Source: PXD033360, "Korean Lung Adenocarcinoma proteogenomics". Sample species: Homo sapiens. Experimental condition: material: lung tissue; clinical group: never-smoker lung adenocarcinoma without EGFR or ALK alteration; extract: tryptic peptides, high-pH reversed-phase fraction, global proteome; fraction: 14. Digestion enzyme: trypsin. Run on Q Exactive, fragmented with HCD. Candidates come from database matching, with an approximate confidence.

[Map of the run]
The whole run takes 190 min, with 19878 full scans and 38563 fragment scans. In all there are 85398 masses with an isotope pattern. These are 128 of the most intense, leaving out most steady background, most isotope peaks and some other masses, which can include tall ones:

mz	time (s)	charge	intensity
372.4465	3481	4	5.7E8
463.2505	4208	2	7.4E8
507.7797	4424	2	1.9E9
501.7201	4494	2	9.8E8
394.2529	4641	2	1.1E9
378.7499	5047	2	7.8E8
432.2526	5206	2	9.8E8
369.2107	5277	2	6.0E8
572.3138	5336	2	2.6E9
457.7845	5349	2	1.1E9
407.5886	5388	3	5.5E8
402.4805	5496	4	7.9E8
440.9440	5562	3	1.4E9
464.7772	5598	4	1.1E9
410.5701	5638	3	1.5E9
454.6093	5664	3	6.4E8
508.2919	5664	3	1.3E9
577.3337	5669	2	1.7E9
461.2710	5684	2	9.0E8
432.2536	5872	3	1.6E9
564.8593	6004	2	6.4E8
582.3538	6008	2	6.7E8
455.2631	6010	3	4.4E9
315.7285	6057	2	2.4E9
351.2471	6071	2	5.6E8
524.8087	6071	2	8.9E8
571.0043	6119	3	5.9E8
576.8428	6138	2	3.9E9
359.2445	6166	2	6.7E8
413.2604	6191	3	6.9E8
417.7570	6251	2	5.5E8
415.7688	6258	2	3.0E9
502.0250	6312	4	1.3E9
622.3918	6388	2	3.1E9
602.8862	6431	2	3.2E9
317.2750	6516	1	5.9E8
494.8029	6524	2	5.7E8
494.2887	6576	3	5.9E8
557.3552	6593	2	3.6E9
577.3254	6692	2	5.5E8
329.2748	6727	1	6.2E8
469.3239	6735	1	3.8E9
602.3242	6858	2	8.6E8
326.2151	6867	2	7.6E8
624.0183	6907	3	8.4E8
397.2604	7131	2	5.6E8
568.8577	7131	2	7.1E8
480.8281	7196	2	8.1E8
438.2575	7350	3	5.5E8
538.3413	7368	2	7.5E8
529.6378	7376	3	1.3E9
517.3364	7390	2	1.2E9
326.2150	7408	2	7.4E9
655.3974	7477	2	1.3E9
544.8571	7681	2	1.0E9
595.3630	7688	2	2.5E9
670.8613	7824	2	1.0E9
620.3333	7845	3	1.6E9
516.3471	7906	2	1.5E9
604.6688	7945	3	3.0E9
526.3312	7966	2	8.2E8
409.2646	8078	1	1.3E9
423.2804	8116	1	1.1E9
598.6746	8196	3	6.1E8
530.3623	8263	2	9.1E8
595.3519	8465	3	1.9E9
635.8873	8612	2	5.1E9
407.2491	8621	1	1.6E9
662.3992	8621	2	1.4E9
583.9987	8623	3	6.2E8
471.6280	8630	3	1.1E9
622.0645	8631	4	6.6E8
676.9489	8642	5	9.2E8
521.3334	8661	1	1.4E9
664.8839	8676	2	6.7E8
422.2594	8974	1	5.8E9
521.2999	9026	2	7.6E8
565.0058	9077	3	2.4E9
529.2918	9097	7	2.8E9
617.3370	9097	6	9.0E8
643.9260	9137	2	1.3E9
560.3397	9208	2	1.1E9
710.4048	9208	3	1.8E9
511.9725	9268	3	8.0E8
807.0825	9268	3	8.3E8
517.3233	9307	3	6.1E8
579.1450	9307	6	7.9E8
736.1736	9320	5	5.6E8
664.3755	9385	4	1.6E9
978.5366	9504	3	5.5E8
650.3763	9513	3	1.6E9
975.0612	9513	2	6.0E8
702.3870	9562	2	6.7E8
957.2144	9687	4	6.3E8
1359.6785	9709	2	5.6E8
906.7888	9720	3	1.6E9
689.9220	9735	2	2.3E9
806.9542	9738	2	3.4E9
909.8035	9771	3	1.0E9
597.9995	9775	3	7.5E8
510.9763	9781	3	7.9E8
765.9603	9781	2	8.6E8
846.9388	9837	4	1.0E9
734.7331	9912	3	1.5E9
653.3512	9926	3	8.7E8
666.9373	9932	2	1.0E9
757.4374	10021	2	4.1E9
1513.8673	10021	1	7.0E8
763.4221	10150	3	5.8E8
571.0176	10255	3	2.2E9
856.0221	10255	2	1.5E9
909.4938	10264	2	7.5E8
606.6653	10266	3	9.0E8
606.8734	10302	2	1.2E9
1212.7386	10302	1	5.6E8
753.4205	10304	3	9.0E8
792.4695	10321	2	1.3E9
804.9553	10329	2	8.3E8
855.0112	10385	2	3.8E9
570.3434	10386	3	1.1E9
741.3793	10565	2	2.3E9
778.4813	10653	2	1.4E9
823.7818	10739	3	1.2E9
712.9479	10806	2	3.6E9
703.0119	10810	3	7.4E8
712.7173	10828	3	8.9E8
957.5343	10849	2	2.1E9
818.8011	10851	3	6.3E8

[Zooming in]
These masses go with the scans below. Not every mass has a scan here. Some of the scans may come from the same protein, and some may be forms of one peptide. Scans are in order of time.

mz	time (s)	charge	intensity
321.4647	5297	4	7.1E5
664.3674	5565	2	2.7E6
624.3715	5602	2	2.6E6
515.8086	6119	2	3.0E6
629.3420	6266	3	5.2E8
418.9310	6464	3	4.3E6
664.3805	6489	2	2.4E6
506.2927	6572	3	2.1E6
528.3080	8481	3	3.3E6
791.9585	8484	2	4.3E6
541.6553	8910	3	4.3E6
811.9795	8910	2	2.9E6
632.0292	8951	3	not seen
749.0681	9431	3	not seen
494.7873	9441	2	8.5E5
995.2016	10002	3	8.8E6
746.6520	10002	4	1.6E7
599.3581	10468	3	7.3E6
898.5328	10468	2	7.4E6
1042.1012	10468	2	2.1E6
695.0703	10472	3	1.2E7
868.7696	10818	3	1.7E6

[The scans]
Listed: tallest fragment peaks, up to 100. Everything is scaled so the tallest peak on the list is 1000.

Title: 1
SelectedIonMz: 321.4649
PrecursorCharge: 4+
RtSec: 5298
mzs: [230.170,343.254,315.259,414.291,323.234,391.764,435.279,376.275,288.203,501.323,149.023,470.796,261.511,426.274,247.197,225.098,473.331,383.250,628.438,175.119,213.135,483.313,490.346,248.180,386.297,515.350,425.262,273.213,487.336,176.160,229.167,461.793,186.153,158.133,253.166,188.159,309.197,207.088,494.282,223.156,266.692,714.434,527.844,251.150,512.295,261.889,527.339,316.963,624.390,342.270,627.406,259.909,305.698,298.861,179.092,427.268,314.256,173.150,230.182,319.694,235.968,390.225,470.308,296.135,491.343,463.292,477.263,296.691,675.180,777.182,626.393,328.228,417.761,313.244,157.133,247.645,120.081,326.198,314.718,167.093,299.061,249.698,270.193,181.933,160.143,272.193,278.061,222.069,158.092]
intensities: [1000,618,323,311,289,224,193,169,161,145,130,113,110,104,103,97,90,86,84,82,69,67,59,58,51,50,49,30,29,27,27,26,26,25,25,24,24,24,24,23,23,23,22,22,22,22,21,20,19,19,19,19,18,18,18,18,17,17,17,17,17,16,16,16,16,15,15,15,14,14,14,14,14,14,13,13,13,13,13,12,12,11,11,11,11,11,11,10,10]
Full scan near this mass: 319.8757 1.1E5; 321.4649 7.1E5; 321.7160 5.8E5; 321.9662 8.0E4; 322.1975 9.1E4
Sequences that fit:
1. [TMT6plex]-LASHLRK[TMT6plex] (prob. 0.99)
Identified fragments:
ion	m/z
whole tag	230.170
b1	343.254
a1	315.259
b2	414.291
y3^2	323.234
y4^2	391.764
y5^2	435.279
y1	376.275
b3	501.323
y6^2	470.796
y4^3	261.511
y5-H2O^2	426.274
int(SH)	225.098
a3	473.331
y4-NH3^2	383.250
y3-NH3	628.438
b3-H2O	483.313
a2	386.297
y2-NH3	515.350
y6-H2O^2	461.793
int(SH-H2O)	207.088
int(SHLR)	494.282
int(HL-CO)	223.156
y2^2	266.692
int(HL)	251.150
prec-H2O^4	316.963
b4^2	319.694
int(ASH)	296.135
y3-NH3^2	314.718
int(LR)	270.193

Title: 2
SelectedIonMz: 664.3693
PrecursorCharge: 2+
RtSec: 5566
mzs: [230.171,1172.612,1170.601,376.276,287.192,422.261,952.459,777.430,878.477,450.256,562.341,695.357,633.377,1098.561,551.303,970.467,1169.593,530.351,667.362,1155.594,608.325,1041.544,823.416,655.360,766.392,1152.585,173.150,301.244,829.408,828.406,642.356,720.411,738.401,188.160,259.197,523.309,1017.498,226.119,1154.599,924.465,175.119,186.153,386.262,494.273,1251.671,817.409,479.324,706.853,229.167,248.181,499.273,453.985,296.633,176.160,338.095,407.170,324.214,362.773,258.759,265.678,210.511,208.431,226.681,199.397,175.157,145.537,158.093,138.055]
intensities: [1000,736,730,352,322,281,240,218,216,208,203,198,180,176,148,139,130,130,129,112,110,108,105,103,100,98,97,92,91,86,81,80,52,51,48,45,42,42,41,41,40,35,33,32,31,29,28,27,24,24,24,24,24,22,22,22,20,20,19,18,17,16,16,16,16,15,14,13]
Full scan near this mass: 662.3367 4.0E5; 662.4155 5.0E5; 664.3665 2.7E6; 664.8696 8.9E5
Sequences that fit:
1. [TMT6plex]-GYTGSAGEK[TMT6plex] (prob. 0.99)
Identified fragments:
ion	m/z
whole tag	230.171
y1	376.276
b1	287.192
a2	422.261
b8	952.459
y6	777.430
y7	878.477
b2	450.256
y3	562.341
b5	695.357
y4	633.377
b3	551.303
a5	667.362
b4	608.325
y8	1041.544
b7	823.416
prec-H2O^2	655.360
b6	766.392
y5	720.411
a6	738.401
a1	259.197
a3	523.309
a8	924.465

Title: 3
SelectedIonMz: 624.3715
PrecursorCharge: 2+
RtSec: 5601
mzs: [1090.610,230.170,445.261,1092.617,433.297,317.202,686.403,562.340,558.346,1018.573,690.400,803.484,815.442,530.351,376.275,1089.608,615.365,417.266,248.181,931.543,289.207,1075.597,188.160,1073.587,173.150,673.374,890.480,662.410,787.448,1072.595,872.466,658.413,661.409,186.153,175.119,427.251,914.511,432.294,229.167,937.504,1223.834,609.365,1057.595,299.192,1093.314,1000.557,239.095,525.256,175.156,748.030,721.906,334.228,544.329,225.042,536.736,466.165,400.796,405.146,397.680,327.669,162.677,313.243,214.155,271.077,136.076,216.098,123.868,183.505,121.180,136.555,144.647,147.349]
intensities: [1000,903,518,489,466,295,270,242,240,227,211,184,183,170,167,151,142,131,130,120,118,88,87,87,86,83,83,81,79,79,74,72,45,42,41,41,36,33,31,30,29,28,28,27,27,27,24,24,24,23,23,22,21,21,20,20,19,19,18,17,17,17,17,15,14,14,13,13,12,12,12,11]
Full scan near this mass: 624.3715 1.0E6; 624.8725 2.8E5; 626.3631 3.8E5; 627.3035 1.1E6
Sequences that fit:
1. [TMT6plex]-SQLQEGK[TMT6plex] (prob. 0.99)
Identified fragments:
ion	m/z
whole tag	230.170
b2	445.261
y2	433.297
b1	317.202
b4	686.403
y3	562.340
b3	558.346
y4	690.400
y5	803.484
b5	815.442
a3	530.351
y1	376.275
prec-H2O^2	615.365
a2	417.266
y6	931.543
a1	289.207
y4-NH3	673.374
a5	787.448
b6	872.466
a4	658.413
b2-H2O	427.251
y6-NH3	914.511
y3-H2O	544.329

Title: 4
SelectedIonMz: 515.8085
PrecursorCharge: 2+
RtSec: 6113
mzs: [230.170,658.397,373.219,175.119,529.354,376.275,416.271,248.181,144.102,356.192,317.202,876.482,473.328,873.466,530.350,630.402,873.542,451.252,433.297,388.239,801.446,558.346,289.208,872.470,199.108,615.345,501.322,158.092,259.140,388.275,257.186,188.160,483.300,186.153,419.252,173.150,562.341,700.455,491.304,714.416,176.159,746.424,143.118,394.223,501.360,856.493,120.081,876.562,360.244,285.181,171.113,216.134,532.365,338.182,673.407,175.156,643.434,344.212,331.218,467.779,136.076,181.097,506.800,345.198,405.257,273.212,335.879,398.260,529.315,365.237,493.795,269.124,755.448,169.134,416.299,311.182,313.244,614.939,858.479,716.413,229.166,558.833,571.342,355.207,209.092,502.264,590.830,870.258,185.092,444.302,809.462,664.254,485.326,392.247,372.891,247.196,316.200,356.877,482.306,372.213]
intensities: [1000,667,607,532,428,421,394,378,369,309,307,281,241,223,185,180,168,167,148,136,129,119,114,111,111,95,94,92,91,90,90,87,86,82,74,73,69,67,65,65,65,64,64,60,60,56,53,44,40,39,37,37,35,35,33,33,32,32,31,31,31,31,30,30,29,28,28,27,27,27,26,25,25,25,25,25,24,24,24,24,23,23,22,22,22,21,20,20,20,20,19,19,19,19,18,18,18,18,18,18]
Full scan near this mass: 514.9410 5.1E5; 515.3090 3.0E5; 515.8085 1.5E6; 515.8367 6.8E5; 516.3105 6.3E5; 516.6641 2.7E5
Sequences that fit:
1. [TMT6plex]-SVLEPTR (prob. 0.99)
Identified fragments:
ion	m/z
whole tag	230.170
b4	658.397
y3	373.219
y1	175.119
b3	529.354
b2	416.271
y3-NH3	356.192
b1	317.202
a4	630.402
a1	289.208
y5	615.345
y1-NH3	158.092
y2-NH3	259.140
a2	388.275
y6	714.416
a3	501.360
b6	856.493
prec-H2O^2	506.800
b2-H2O	398.260
b5	755.448
y3-H2O	355.207
y4	502.264

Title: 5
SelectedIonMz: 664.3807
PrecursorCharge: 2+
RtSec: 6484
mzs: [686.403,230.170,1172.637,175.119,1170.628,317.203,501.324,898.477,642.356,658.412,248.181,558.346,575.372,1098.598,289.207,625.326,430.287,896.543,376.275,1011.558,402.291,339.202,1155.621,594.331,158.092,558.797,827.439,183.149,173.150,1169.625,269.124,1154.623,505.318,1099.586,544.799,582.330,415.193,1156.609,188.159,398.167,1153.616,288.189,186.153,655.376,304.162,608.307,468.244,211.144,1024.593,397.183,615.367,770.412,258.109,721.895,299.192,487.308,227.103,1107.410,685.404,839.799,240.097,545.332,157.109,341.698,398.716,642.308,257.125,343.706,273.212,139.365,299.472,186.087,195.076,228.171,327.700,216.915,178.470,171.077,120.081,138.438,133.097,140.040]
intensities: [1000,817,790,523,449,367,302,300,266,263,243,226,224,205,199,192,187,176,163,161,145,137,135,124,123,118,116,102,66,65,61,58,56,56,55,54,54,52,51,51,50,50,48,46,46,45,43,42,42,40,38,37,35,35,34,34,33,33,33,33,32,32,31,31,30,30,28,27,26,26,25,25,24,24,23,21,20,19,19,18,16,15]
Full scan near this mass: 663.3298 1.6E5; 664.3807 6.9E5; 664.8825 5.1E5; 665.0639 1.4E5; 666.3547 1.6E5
Sequences that fit:
1. [TMT6plex]-SLAGQPLQER (prob. 0.99)
Identified fragments:
ion	m/z
b5	686.403
whole tag	230.170
y1	175.119
b1	317.203
b3	501.324
y8	898.477
y5	642.356
a5	658.412
b4	558.346
a1	289.207
y5-NH3	625.326
b2	430.287
b7	896.543
y9	1011.558
a2	402.291
int(QPL)	339.202
y1-NH3	158.092
y7	827.439
int(PL-CO)	183.149
y3-NH3	415.193
prec-H2O^2	655.376
y2	304.162
int(PLQE)	468.244
int(PL)	211.144
b8	1024.593
y6	770.412
int(QE)	258.109
int(QE-H2O)	240.097
y1-H2O	157.109
int(AGQ)	257.125
int(GQ)	186.087

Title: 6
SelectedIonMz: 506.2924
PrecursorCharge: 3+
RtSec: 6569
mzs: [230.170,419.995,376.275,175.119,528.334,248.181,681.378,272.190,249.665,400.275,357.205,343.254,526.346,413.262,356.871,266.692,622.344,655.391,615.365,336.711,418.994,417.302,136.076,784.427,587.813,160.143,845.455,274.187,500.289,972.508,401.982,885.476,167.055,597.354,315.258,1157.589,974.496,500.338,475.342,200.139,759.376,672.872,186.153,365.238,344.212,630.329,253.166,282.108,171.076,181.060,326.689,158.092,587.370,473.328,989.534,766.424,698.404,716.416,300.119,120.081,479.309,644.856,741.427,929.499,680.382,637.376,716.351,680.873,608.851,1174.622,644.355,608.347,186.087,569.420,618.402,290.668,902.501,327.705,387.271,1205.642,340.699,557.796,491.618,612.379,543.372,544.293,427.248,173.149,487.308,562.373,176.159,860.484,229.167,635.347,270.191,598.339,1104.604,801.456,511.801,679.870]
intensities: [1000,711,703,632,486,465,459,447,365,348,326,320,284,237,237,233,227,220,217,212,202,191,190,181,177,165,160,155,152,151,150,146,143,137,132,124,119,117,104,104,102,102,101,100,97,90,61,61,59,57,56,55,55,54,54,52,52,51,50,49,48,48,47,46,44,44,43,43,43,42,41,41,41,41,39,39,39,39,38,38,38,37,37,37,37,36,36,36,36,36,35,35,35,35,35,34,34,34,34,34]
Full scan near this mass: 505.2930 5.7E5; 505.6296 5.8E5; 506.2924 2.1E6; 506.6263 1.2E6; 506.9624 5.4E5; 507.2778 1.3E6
Sequences that fit:
1. [TMT6plex]-LGQSTEELRVR (prob. 0.99)
Identified fragments:
ion	m/z
whole tag	230.170
y1	175.119
b3	528.334
y4^2	272.190
b2	400.275
b1	343.254
y4-NH3	526.346
y3-NH3	413.262
b9^2	622.344
y5-NH3	655.391
b4	615.365
y5^2	336.711
y6-NH3	784.427
y10^2	587.813
b6	845.455
y2	274.187
prec-H2O^3	500.289
y8-NH3	972.508
y7-NH3	885.476
b4-H2O	597.354
a1	315.258
y10-NH3	1157.589
b7	974.496
a3	500.338
y1-NH3	158.092
a4	587.370
y8	989.534
b5-H2O	698.404
b5	716.416
y10	1174.622
int(GQ)	186.087
y7	902.501
y5-H2O^2	327.705
y4	543.372
int(LR)	270.191
b4-NH3	598.339
y6	801.456

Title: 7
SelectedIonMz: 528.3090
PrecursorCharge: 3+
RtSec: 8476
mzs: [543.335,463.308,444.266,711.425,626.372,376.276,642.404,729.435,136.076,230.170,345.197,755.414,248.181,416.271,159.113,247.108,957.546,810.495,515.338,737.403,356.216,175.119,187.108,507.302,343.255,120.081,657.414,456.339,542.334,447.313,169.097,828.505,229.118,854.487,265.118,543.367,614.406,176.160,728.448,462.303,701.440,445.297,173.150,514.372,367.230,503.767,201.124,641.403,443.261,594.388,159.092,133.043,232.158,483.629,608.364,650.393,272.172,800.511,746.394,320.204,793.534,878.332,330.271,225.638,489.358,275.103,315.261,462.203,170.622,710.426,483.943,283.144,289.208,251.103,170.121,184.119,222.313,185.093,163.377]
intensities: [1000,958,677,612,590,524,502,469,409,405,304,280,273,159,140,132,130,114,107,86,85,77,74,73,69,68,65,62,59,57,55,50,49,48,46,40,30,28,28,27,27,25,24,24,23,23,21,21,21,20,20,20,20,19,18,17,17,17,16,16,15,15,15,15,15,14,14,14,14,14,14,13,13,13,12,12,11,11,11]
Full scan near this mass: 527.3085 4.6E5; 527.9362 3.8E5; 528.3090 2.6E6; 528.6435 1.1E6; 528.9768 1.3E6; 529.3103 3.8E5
Sequences that fit:
1. [TMT6plex]-DVVVSVEYSK[TMT6plex] (prob. 0.99)
Identified fragments:
ion	m/z
b3	543.335
y2	463.308
b2	444.266
b5-H2O	711.425
y3	626.372
y1	376.276
b4	642.404
b5	729.435
immonium Y	136.076
whole tag	230.170
b1	345.197
y4	755.414
a2	416.271
int(VS-CO)	159.113
b7	957.546
b6-H2O	810.495
a3	515.338
y4-H2O	737.403
int(VS)	187.108
int(VS-H2O)	169.097
b6	828.505
int(VE)	229.118
y5	854.487
a4	614.406
a5	701.440
y2-H2O	445.297
int(VE-CO)	201.124
y2^2	232.158
y3-H2O	608.364
a6	800.511
int(YS)	251.103

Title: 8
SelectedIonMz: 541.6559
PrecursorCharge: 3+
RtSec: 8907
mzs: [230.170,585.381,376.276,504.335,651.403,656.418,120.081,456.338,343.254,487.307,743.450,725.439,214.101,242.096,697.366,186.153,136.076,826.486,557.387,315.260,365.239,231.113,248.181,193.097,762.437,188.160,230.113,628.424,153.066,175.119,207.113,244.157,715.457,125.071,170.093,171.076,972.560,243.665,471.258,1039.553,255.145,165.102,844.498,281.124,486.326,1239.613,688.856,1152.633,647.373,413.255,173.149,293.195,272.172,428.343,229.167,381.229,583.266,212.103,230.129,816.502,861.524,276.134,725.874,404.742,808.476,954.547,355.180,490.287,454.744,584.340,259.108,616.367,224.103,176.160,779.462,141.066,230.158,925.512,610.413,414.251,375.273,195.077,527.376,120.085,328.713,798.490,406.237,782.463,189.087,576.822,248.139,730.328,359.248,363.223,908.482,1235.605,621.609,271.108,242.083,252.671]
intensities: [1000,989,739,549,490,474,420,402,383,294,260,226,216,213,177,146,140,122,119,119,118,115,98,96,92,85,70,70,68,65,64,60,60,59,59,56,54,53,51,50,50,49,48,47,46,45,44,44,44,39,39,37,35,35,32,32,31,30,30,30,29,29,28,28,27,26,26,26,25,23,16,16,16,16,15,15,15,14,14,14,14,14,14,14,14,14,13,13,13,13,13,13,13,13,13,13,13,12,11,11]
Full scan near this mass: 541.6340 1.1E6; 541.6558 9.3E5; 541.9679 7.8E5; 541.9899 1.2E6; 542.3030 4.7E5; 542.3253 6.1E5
Sequences that fit:
1. [TMT6plex]-LLEASTQFQK[TMT6plex] (prob. 0.99)
Identified fragments:
ion	m/z
whole tag	230.170
b3	585.381
y1	376.276
y2	504.335
y3	651.403
b4	656.418
immonium F	120.081
b2	456.338
b1	343.254
y2-NH3	487.307
b5	743.450
b5-H2O	725.439
b6-H2O	826.486
a3	557.387
a1	315.260
y4-NH3	762.437
int(TQ)	230.113
a4	628.424
y2-NH3^2	244.157
a5	715.457
int(ST-H2O)	171.076
b7	972.560
b6	844.498
y2-H2O	486.326
a2	428.343
int(TQ-H2O)	212.103
a6	816.502
int(QF)	276.134
b7-H2O	954.547
y4	779.462
int(ST)	189.087
int(QF-CO)	248.139
y1-NH3	359.248
y2^2	252.671

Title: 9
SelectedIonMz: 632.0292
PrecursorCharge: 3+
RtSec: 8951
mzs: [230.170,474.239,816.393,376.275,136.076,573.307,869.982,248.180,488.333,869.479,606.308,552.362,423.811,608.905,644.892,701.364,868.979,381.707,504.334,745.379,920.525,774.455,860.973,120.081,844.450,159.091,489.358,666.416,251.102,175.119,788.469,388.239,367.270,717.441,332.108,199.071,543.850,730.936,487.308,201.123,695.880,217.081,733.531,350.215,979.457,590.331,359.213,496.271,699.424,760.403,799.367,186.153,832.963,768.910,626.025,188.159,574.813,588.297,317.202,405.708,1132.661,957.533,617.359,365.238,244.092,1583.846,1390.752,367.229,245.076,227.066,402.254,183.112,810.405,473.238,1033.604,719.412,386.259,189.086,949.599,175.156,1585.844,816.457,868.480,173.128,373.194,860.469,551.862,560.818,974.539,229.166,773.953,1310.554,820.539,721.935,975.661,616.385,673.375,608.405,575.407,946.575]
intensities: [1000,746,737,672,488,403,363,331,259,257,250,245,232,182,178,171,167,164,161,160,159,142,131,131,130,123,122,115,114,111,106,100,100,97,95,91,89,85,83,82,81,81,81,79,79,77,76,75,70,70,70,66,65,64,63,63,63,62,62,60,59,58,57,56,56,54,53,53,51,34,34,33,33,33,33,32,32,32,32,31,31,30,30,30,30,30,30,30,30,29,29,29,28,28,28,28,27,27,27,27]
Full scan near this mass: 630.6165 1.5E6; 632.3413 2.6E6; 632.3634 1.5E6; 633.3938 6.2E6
Sequences that fit:
1. [TMT6plex]-SAW[Dioxidation]RVISSIEQK[TMT6plex] (prob. 0.90)
Identified fragments:
ion	m/z
whole tag	230.170
y1	376.275
b3	606.308
y9^2	644.892
b4^2	381.707
y2	504.334
b4-NH3	745.379
y6	920.525
b5-NH3	844.450
immonium W	159.091
b2	388.239
y2-NH3	487.308
b10^2	695.880
prec-H2O^3	626.025
b8^2	574.813
b3-H2O	588.297
b1	317.202
b6-NH3	957.533
b10	1390.752
y7	1033.604
b4-NH3^2	373.194

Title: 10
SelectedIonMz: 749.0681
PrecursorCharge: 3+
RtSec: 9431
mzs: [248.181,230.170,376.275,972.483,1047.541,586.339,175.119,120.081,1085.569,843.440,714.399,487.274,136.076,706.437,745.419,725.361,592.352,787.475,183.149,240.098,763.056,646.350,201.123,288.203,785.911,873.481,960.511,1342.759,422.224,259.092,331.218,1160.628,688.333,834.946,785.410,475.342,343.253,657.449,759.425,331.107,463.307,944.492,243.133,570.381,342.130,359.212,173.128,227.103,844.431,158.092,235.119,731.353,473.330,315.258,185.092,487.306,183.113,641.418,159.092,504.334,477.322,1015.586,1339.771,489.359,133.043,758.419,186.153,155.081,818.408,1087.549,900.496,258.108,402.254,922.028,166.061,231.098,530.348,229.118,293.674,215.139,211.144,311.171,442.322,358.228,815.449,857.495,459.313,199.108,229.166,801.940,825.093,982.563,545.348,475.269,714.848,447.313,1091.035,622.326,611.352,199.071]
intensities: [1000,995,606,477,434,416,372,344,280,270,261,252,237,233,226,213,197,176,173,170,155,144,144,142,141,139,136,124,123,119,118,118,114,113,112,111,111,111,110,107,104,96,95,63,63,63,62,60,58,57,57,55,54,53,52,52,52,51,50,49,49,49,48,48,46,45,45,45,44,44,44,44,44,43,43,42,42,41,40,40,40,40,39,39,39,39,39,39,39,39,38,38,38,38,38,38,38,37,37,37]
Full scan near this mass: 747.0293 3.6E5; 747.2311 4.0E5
Sequences that fit:
1. [TMT6plex]-EQVQEELLSSQVTQELR (prob. 0.99)
Identified fragments:
ion	m/z
whole tag	230.170
b6	972.483
y9	1047.541
b3	586.339
y1	175.119
b7	1085.569
b5	843.440
b4	714.399
b2	487.274
y6	745.419
y5	646.350
y2	288.203
y7	873.481
y8	960.511
a1	331.218
y10	1160.628
a6	944.492
b1	359.212
y1-NH3	158.092
a5	815.449

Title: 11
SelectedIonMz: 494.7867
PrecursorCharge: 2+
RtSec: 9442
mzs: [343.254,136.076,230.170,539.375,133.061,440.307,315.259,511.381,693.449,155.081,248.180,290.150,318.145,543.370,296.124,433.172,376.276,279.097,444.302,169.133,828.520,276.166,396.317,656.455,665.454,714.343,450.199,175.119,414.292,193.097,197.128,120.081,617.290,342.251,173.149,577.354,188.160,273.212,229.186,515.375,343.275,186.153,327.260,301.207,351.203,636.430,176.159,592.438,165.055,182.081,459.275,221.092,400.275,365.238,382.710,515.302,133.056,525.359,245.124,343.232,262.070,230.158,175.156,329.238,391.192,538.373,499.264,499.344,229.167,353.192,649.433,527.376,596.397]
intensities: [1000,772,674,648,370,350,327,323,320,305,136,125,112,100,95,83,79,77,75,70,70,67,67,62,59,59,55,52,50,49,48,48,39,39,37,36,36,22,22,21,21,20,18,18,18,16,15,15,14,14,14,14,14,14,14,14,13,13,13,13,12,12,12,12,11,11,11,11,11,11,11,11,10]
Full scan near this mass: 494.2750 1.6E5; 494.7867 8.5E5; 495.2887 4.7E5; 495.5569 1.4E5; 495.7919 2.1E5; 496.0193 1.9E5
Sequences that fit:
1. [TMT6plex]-LPVPGYN (prob. 0.95)
Identified fragments:
ion	m/z
b1	343.254
immonium Y	136.076
whole tag	230.170
b3	539.375
y1	133.061
b2	440.307
a1	315.259
a3	511.381
b5	693.449
int(PG)	155.081
int(PGY)	318.145
y2	296.124
y4-NH3	433.172
y2-NH3	279.097
int(PV-CO)	169.133
a5	665.454
y4	450.199
int(GY-CO)	193.097
int(PV)	197.128
int(PVPG)	351.203
b4	636.430
int(GY)	221.092

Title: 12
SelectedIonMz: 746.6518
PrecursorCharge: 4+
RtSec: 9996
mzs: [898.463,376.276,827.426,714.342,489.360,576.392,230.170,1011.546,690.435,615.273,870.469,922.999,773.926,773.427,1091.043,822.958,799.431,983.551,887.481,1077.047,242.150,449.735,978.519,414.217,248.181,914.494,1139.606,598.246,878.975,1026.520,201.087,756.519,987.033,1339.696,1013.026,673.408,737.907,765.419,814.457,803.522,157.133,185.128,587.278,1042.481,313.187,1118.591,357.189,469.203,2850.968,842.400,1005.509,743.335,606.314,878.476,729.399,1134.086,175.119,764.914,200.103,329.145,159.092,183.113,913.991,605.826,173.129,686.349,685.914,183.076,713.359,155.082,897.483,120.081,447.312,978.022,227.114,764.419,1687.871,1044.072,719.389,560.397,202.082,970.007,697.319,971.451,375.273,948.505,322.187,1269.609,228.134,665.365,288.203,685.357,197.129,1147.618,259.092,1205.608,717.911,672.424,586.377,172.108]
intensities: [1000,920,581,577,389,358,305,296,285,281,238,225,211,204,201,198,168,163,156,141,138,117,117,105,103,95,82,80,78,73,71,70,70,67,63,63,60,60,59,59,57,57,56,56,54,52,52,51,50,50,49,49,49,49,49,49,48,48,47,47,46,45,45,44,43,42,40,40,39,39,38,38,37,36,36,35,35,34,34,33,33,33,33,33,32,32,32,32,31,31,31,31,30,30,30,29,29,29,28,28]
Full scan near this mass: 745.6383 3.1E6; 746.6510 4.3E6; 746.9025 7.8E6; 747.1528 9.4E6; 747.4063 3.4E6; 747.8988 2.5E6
Sequences that fit:
1. [Acetyl]-ASREEVLALQAEVAQREEELNSLK[TMT6plex] (prob. 0.99)
Identified fragments:
ion	m/z
b8	898.463
y1	376.276
b7	827.426
b6	714.342
y2	489.360
y3	576.392
whole tag	230.170
b9	1011.546
y4	690.435
b5	615.273
a8	870.469
y14^2	922.999
y11^2 isotope	773.926
y11^2	773.427
b19^2	1091.043
y12^2	822.958
a7	799.431
a9	983.551
y13^2	887.481
int(LQ)	242.150
b8^2	449.735
y15-NH3^2	978.519
b7^2	414.217
y14-NH3^2	914.494
b10	1139.606
b5-NH3	598.246
y13-NH3^2	878.975
b18^2	1026.520
b2	201.087
y15^2	987.033
b12	1339.696
y4-NH3	673.408
y10^2	737.907
y11-NH3^2 isotope	765.419
y5	803.522
int(LA-CO)	157.133
int(LA)	185.128
a5	587.278
int(ALQ)	313.187
b3	357.189
b4-NH3	469.203
y13-H2O^2	878.476
y10-NH3^2	729.399
y11-NH3^2	764.914
int(QA)	200.103
int(QAE)	329.145
y14-H2O^2	913.991
b11^2	605.826
a6	686.349
b2-H2O	183.076
b16^2	897.483
y15-H2O^2	978.022
y11-H2O^2	764.419
int(NS)	202.082
b6-NH3	697.319
int(LN)	228.134
y9-NH3^2	665.365
int(EE)	259.092
y4-H2O	672.424
int(QA-CO)	172.108

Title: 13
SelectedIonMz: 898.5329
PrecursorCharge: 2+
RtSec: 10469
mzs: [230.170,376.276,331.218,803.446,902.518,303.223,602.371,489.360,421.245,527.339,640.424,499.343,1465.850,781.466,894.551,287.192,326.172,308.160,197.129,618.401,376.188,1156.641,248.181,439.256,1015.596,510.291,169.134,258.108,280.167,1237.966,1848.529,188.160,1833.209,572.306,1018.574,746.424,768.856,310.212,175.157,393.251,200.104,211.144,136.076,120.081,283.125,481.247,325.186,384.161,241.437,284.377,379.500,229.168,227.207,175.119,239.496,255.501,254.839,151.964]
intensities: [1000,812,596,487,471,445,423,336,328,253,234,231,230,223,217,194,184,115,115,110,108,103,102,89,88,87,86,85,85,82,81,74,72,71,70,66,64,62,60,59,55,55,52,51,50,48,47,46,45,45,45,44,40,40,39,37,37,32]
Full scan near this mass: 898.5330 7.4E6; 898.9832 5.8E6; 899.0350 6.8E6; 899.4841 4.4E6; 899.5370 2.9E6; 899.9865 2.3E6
Sequences that fit:
1. [TMT6plex]-TPVLFDIYEIK[TMT6plex] (prob. 0.99)
Identified fragments:
ion	m/z
whole tag	230.170
y1	376.276
b1	331.218
b6	902.518
a1	303.223
y2	489.360
b3	527.339
b4	640.424
a3	499.343
y10	1465.850
y4	781.466
y5	894.551
int(PV)	197.129
y3	618.401
int(LFD)	376.188
y7	1156.641
b7	1015.596
int(PV-CO)	169.134
int(PVLFD)	572.306
int(PVL)	310.212
immonium Y	136.076
immonium F	120.081

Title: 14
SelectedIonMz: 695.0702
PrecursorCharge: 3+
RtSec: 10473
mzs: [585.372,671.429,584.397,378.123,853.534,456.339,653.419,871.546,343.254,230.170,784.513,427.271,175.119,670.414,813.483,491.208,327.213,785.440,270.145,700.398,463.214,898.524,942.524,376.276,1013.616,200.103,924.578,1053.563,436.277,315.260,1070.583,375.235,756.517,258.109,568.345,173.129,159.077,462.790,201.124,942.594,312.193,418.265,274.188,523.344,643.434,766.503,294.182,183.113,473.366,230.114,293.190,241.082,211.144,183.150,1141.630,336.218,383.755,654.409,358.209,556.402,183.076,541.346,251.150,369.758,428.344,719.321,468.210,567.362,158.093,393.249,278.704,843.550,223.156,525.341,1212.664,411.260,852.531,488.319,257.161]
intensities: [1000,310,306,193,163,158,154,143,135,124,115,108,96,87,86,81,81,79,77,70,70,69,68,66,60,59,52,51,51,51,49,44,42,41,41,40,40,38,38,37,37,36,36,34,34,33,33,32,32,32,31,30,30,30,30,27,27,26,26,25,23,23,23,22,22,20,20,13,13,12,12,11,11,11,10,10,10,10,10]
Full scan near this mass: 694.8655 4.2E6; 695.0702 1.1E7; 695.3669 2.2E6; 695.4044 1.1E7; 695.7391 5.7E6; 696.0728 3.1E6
Sequences that fit:
1. [TMT6plex]-ILQSLSAAQELDPLTVR (prob. 0.99)
Identified fragments:
ion	m/z
y5	585.372
b4	671.429
b3	584.397
b6-H2O	853.534
b2	456.339
b4-H2O	653.419
b6	871.546
b1	343.254
whole tag	230.170
b5	784.513
y1	175.119
y7	813.483
y6	700.398
y8	942.524
b8	1013.616
int(AQ)	200.103
b7-H2O	924.578
y9-NH3	1053.563
a1	315.260
y9	1070.583
y3	375.235
a5	756.517
int(QE)	258.109
y5-NH3	568.345
int(SL-CO)	173.129
int(SA)	159.077
int(SL)	201.124
int(PLT)	312.193
y2	274.188
a4	643.434
b5-H2O	766.503
int(PLT-H2O)	294.182
int(SL-H2O)	183.113
int(SAA)	230.114
y5^2	293.190
int(PL)	211.144
int(PL-CO)	183.150
y10	1141.630
b4-NH3	654.409
y3-NH3	358.209
a3	556.402
a2	428.344
y1-NH3	158.093
a6	843.550
y11	1212.664
int(PLTV)	411.260
y4	488.319
y2-NH3	257.161

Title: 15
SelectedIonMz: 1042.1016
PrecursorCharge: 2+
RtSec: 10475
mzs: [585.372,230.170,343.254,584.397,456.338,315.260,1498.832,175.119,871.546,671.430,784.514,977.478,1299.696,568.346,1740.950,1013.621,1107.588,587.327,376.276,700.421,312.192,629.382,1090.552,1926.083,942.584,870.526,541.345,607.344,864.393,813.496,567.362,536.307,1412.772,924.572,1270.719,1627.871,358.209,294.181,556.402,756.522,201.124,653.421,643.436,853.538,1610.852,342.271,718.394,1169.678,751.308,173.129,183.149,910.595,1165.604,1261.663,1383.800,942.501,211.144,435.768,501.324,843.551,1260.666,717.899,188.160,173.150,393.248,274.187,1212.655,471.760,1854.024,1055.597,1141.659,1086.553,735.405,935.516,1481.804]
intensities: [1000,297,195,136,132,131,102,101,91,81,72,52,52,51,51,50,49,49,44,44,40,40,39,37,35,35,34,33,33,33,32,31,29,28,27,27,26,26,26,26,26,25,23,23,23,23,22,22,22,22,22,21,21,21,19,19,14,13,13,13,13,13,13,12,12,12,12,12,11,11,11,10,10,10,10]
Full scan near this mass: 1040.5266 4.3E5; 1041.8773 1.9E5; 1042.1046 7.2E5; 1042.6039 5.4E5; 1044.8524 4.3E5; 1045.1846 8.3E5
The same neutral mass as scan 14, in a different charge state and at about the same time. Recurring here: scan 14's b4, b5, b6, b8, y1, y2, y5 and y11.
Sequences that fit:
1. [TMT6plex]-ILQSLSAAQELDPLTVR (prob. 0.99)
Identified fragments:
ion	m/z
y5	585.372
whole tag	230.170
b1	343.254
b3	584.397
b2	456.338
a1	315.260
b12	1498.832
y1	175.119
b6	871.546
b4	671.430
b5	784.514
y12	1299.696
y5-NH3	568.346
y16	1740.950
b8	1013.621
int(PLT)	312.192
b7	942.584
y13	1412.772
b7-H2O	924.572
b10	1270.719
y15	1627.871
y3-NH3	358.209
int(PLT-H2O)	294.181
a3	556.402
a5	756.522
int(SL)	201.124
b4-H2O	653.421
a4	643.436
b6-H2O	853.538
y15-NH3	1610.852
int(SL-CO)	173.129
int(PL-CO)	183.149
b11	1383.800
int(PL)	211.144
a6	843.551
y2	274.187
y11	1212.655
b12-NH3	1481.804

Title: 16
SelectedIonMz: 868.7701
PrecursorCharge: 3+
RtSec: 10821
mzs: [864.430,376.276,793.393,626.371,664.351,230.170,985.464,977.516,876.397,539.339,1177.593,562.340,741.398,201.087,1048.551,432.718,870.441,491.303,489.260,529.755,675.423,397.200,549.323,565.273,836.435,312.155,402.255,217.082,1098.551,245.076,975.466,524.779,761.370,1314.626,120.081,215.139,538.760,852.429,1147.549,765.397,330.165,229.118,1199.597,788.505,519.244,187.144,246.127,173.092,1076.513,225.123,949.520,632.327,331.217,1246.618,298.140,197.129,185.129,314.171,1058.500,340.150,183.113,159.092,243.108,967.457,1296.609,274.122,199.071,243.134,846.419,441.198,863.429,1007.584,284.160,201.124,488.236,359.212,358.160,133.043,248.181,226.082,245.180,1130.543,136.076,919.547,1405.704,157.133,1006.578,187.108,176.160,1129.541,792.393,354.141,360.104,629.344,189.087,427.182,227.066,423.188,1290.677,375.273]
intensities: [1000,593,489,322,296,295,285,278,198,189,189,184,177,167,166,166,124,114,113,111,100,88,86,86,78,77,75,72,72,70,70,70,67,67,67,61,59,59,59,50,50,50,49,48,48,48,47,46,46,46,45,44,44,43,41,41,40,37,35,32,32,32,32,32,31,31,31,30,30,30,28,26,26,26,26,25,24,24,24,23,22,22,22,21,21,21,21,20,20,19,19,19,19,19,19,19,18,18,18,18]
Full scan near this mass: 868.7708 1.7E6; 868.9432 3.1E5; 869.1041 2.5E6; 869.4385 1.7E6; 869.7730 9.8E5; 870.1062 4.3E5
Sequences that fit:
1. [TMT6plex]-TAFDEAIAELDTLN[Deamidated]EDSYK[TMT6plex] (prob. 0.99)
Identified fragments:
ion	m/z
b6	864.430
y1	376.276
b5	793.393
y3	626.371
b4	664.351
whole tag	230.170
y6	985.464
b7	977.516
y2	539.339
b9	1177.593
y4	741.398
int(EA)	201.087
b8	1048.551
y5	870.441
b3	549.323
a6	836.435
int(LDT-H2O)	312.155
b2	402.255
int(DT)	217.082
y7	1098.551
int(DE)	245.076
y9	1314.626
immonium F	120.081
int(TL)	215.139
y5-H2O	852.429
a5	765.397
int(LDT)	330.165
int(LD)	229.118
y8	1199.597
int(TL-CO)	187.144
int(EA-CO)	173.092
int(EL-H2O)	225.123
a7	949.520
b1	331.217
int(TL-H2O)	197.129
int(AI)	185.129
int(EAI)	314.171
int(ELD-H2O)	340.150
y6-H2O	967.457
y9-H2O	1296.609
int(DT-H2O)	199.071
int(EL)	243.134
b6-H2O	846.419
int(LD-CO)	201.124
int(ELD)	358.160
immonium Y	136.076
b11	1405.704
int(AI-CO)	157.133
int(N[Deamidated]ED)	360.104
int(DT-CO)	189.087
int(DE-H2O)	227.066
b10	1290.677

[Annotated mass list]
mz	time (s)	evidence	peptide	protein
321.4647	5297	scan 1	[TMT6plex]-LASHLRK[TMT6plex]	APOE
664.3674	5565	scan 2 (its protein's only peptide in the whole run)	[TMT6plex]-GYTGSAGEK[TMT6plex]	COL16A1 (rests on one peptide)
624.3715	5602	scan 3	[TMT6plex]-SQLQEGK[TMT6plex]	TAGLN
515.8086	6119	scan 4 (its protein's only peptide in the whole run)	[TMT6plex]-SVLEPTR	METTL9 (rests on one peptide)
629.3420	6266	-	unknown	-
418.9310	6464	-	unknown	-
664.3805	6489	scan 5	[TMT6plex]-SLAGQPLQER	APOE
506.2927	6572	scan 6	[TMT6plex]-LGQSTEELRVR	APOE
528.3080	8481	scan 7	[TMT6plex]-DVVVSVEYSK[TMT6plex]	SLC12A2
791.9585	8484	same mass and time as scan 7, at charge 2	[TMT6plex]-DVVVSVEYSK[TMT6plex]	SLC12A2
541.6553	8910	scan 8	[TMT6plex]-LLEASTQFQK[TMT6plex]	SLC12A2
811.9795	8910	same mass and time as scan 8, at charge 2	[TMT6plex]-LLEASTQFQK[TMT6plex]	SLC12A2
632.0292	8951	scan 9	[TMT6plex]-SAW[Dioxidation]RVISSIEQK[TMT6plex]	YWHAQ
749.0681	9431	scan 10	[TMT6plex]-EQVQEELLSSQVTQELR	APOE
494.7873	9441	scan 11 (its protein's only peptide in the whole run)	[TMT6plex]-LPVPGYN	COX11 (rests on one peptide)
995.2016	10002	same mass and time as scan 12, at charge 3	[Acetyl]-ASREEVLALQAEVAQREEELNSLK[TMT6plex]	MOCS3
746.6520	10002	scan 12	[Acetyl]-ASREEVLALQAEVAQREEELNSLK[TMT6plex]	MOCS3
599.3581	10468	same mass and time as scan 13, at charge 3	[TMT6plex]-TPVLFDIYEIK[TMT6plex]	ANXA11
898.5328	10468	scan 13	[TMT6plex]-TPVLFDIYEIK[TMT6plex]	ANXA11
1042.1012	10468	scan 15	[TMT6plex]-ILQSLSAAQELDPLTVR	MOCS3
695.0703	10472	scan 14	[TMT6plex]-ILQSLSAAQELDPLTVR	MOCS3
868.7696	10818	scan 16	[TMT6plex]-TAFDEAIAELDTLN[Deamidated]EDSYK[TMT6plex]	YWHAQ

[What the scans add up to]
- Scans 1, 5, 6 and 10: 4 peptides of Apolipoprotein E (APOE, P02649). These scans cover residues 63-79, 144-161 and 215-224 of its 317 residues.
- Scans 7 and 8: 2 peptides of Solute carrier family 12 member 2 (SLC12A2, P55011). These scans cover residues 949-958 and 1008-1017 of its 1212 residues.
- Scans 9 and 16: 2 peptides of 14-3-3 protein theta (YWHAQ, P27348). These scans cover residues 57-68 and 194-212 of its 245 residues.
- Scans 12, 14 and 15: 2 peptides of Adenylyltransferase and sulfurtransferase MOCS3 (MOCS3, O95396). These scans cover residues 2-25 and 424-440 of its 460 residues.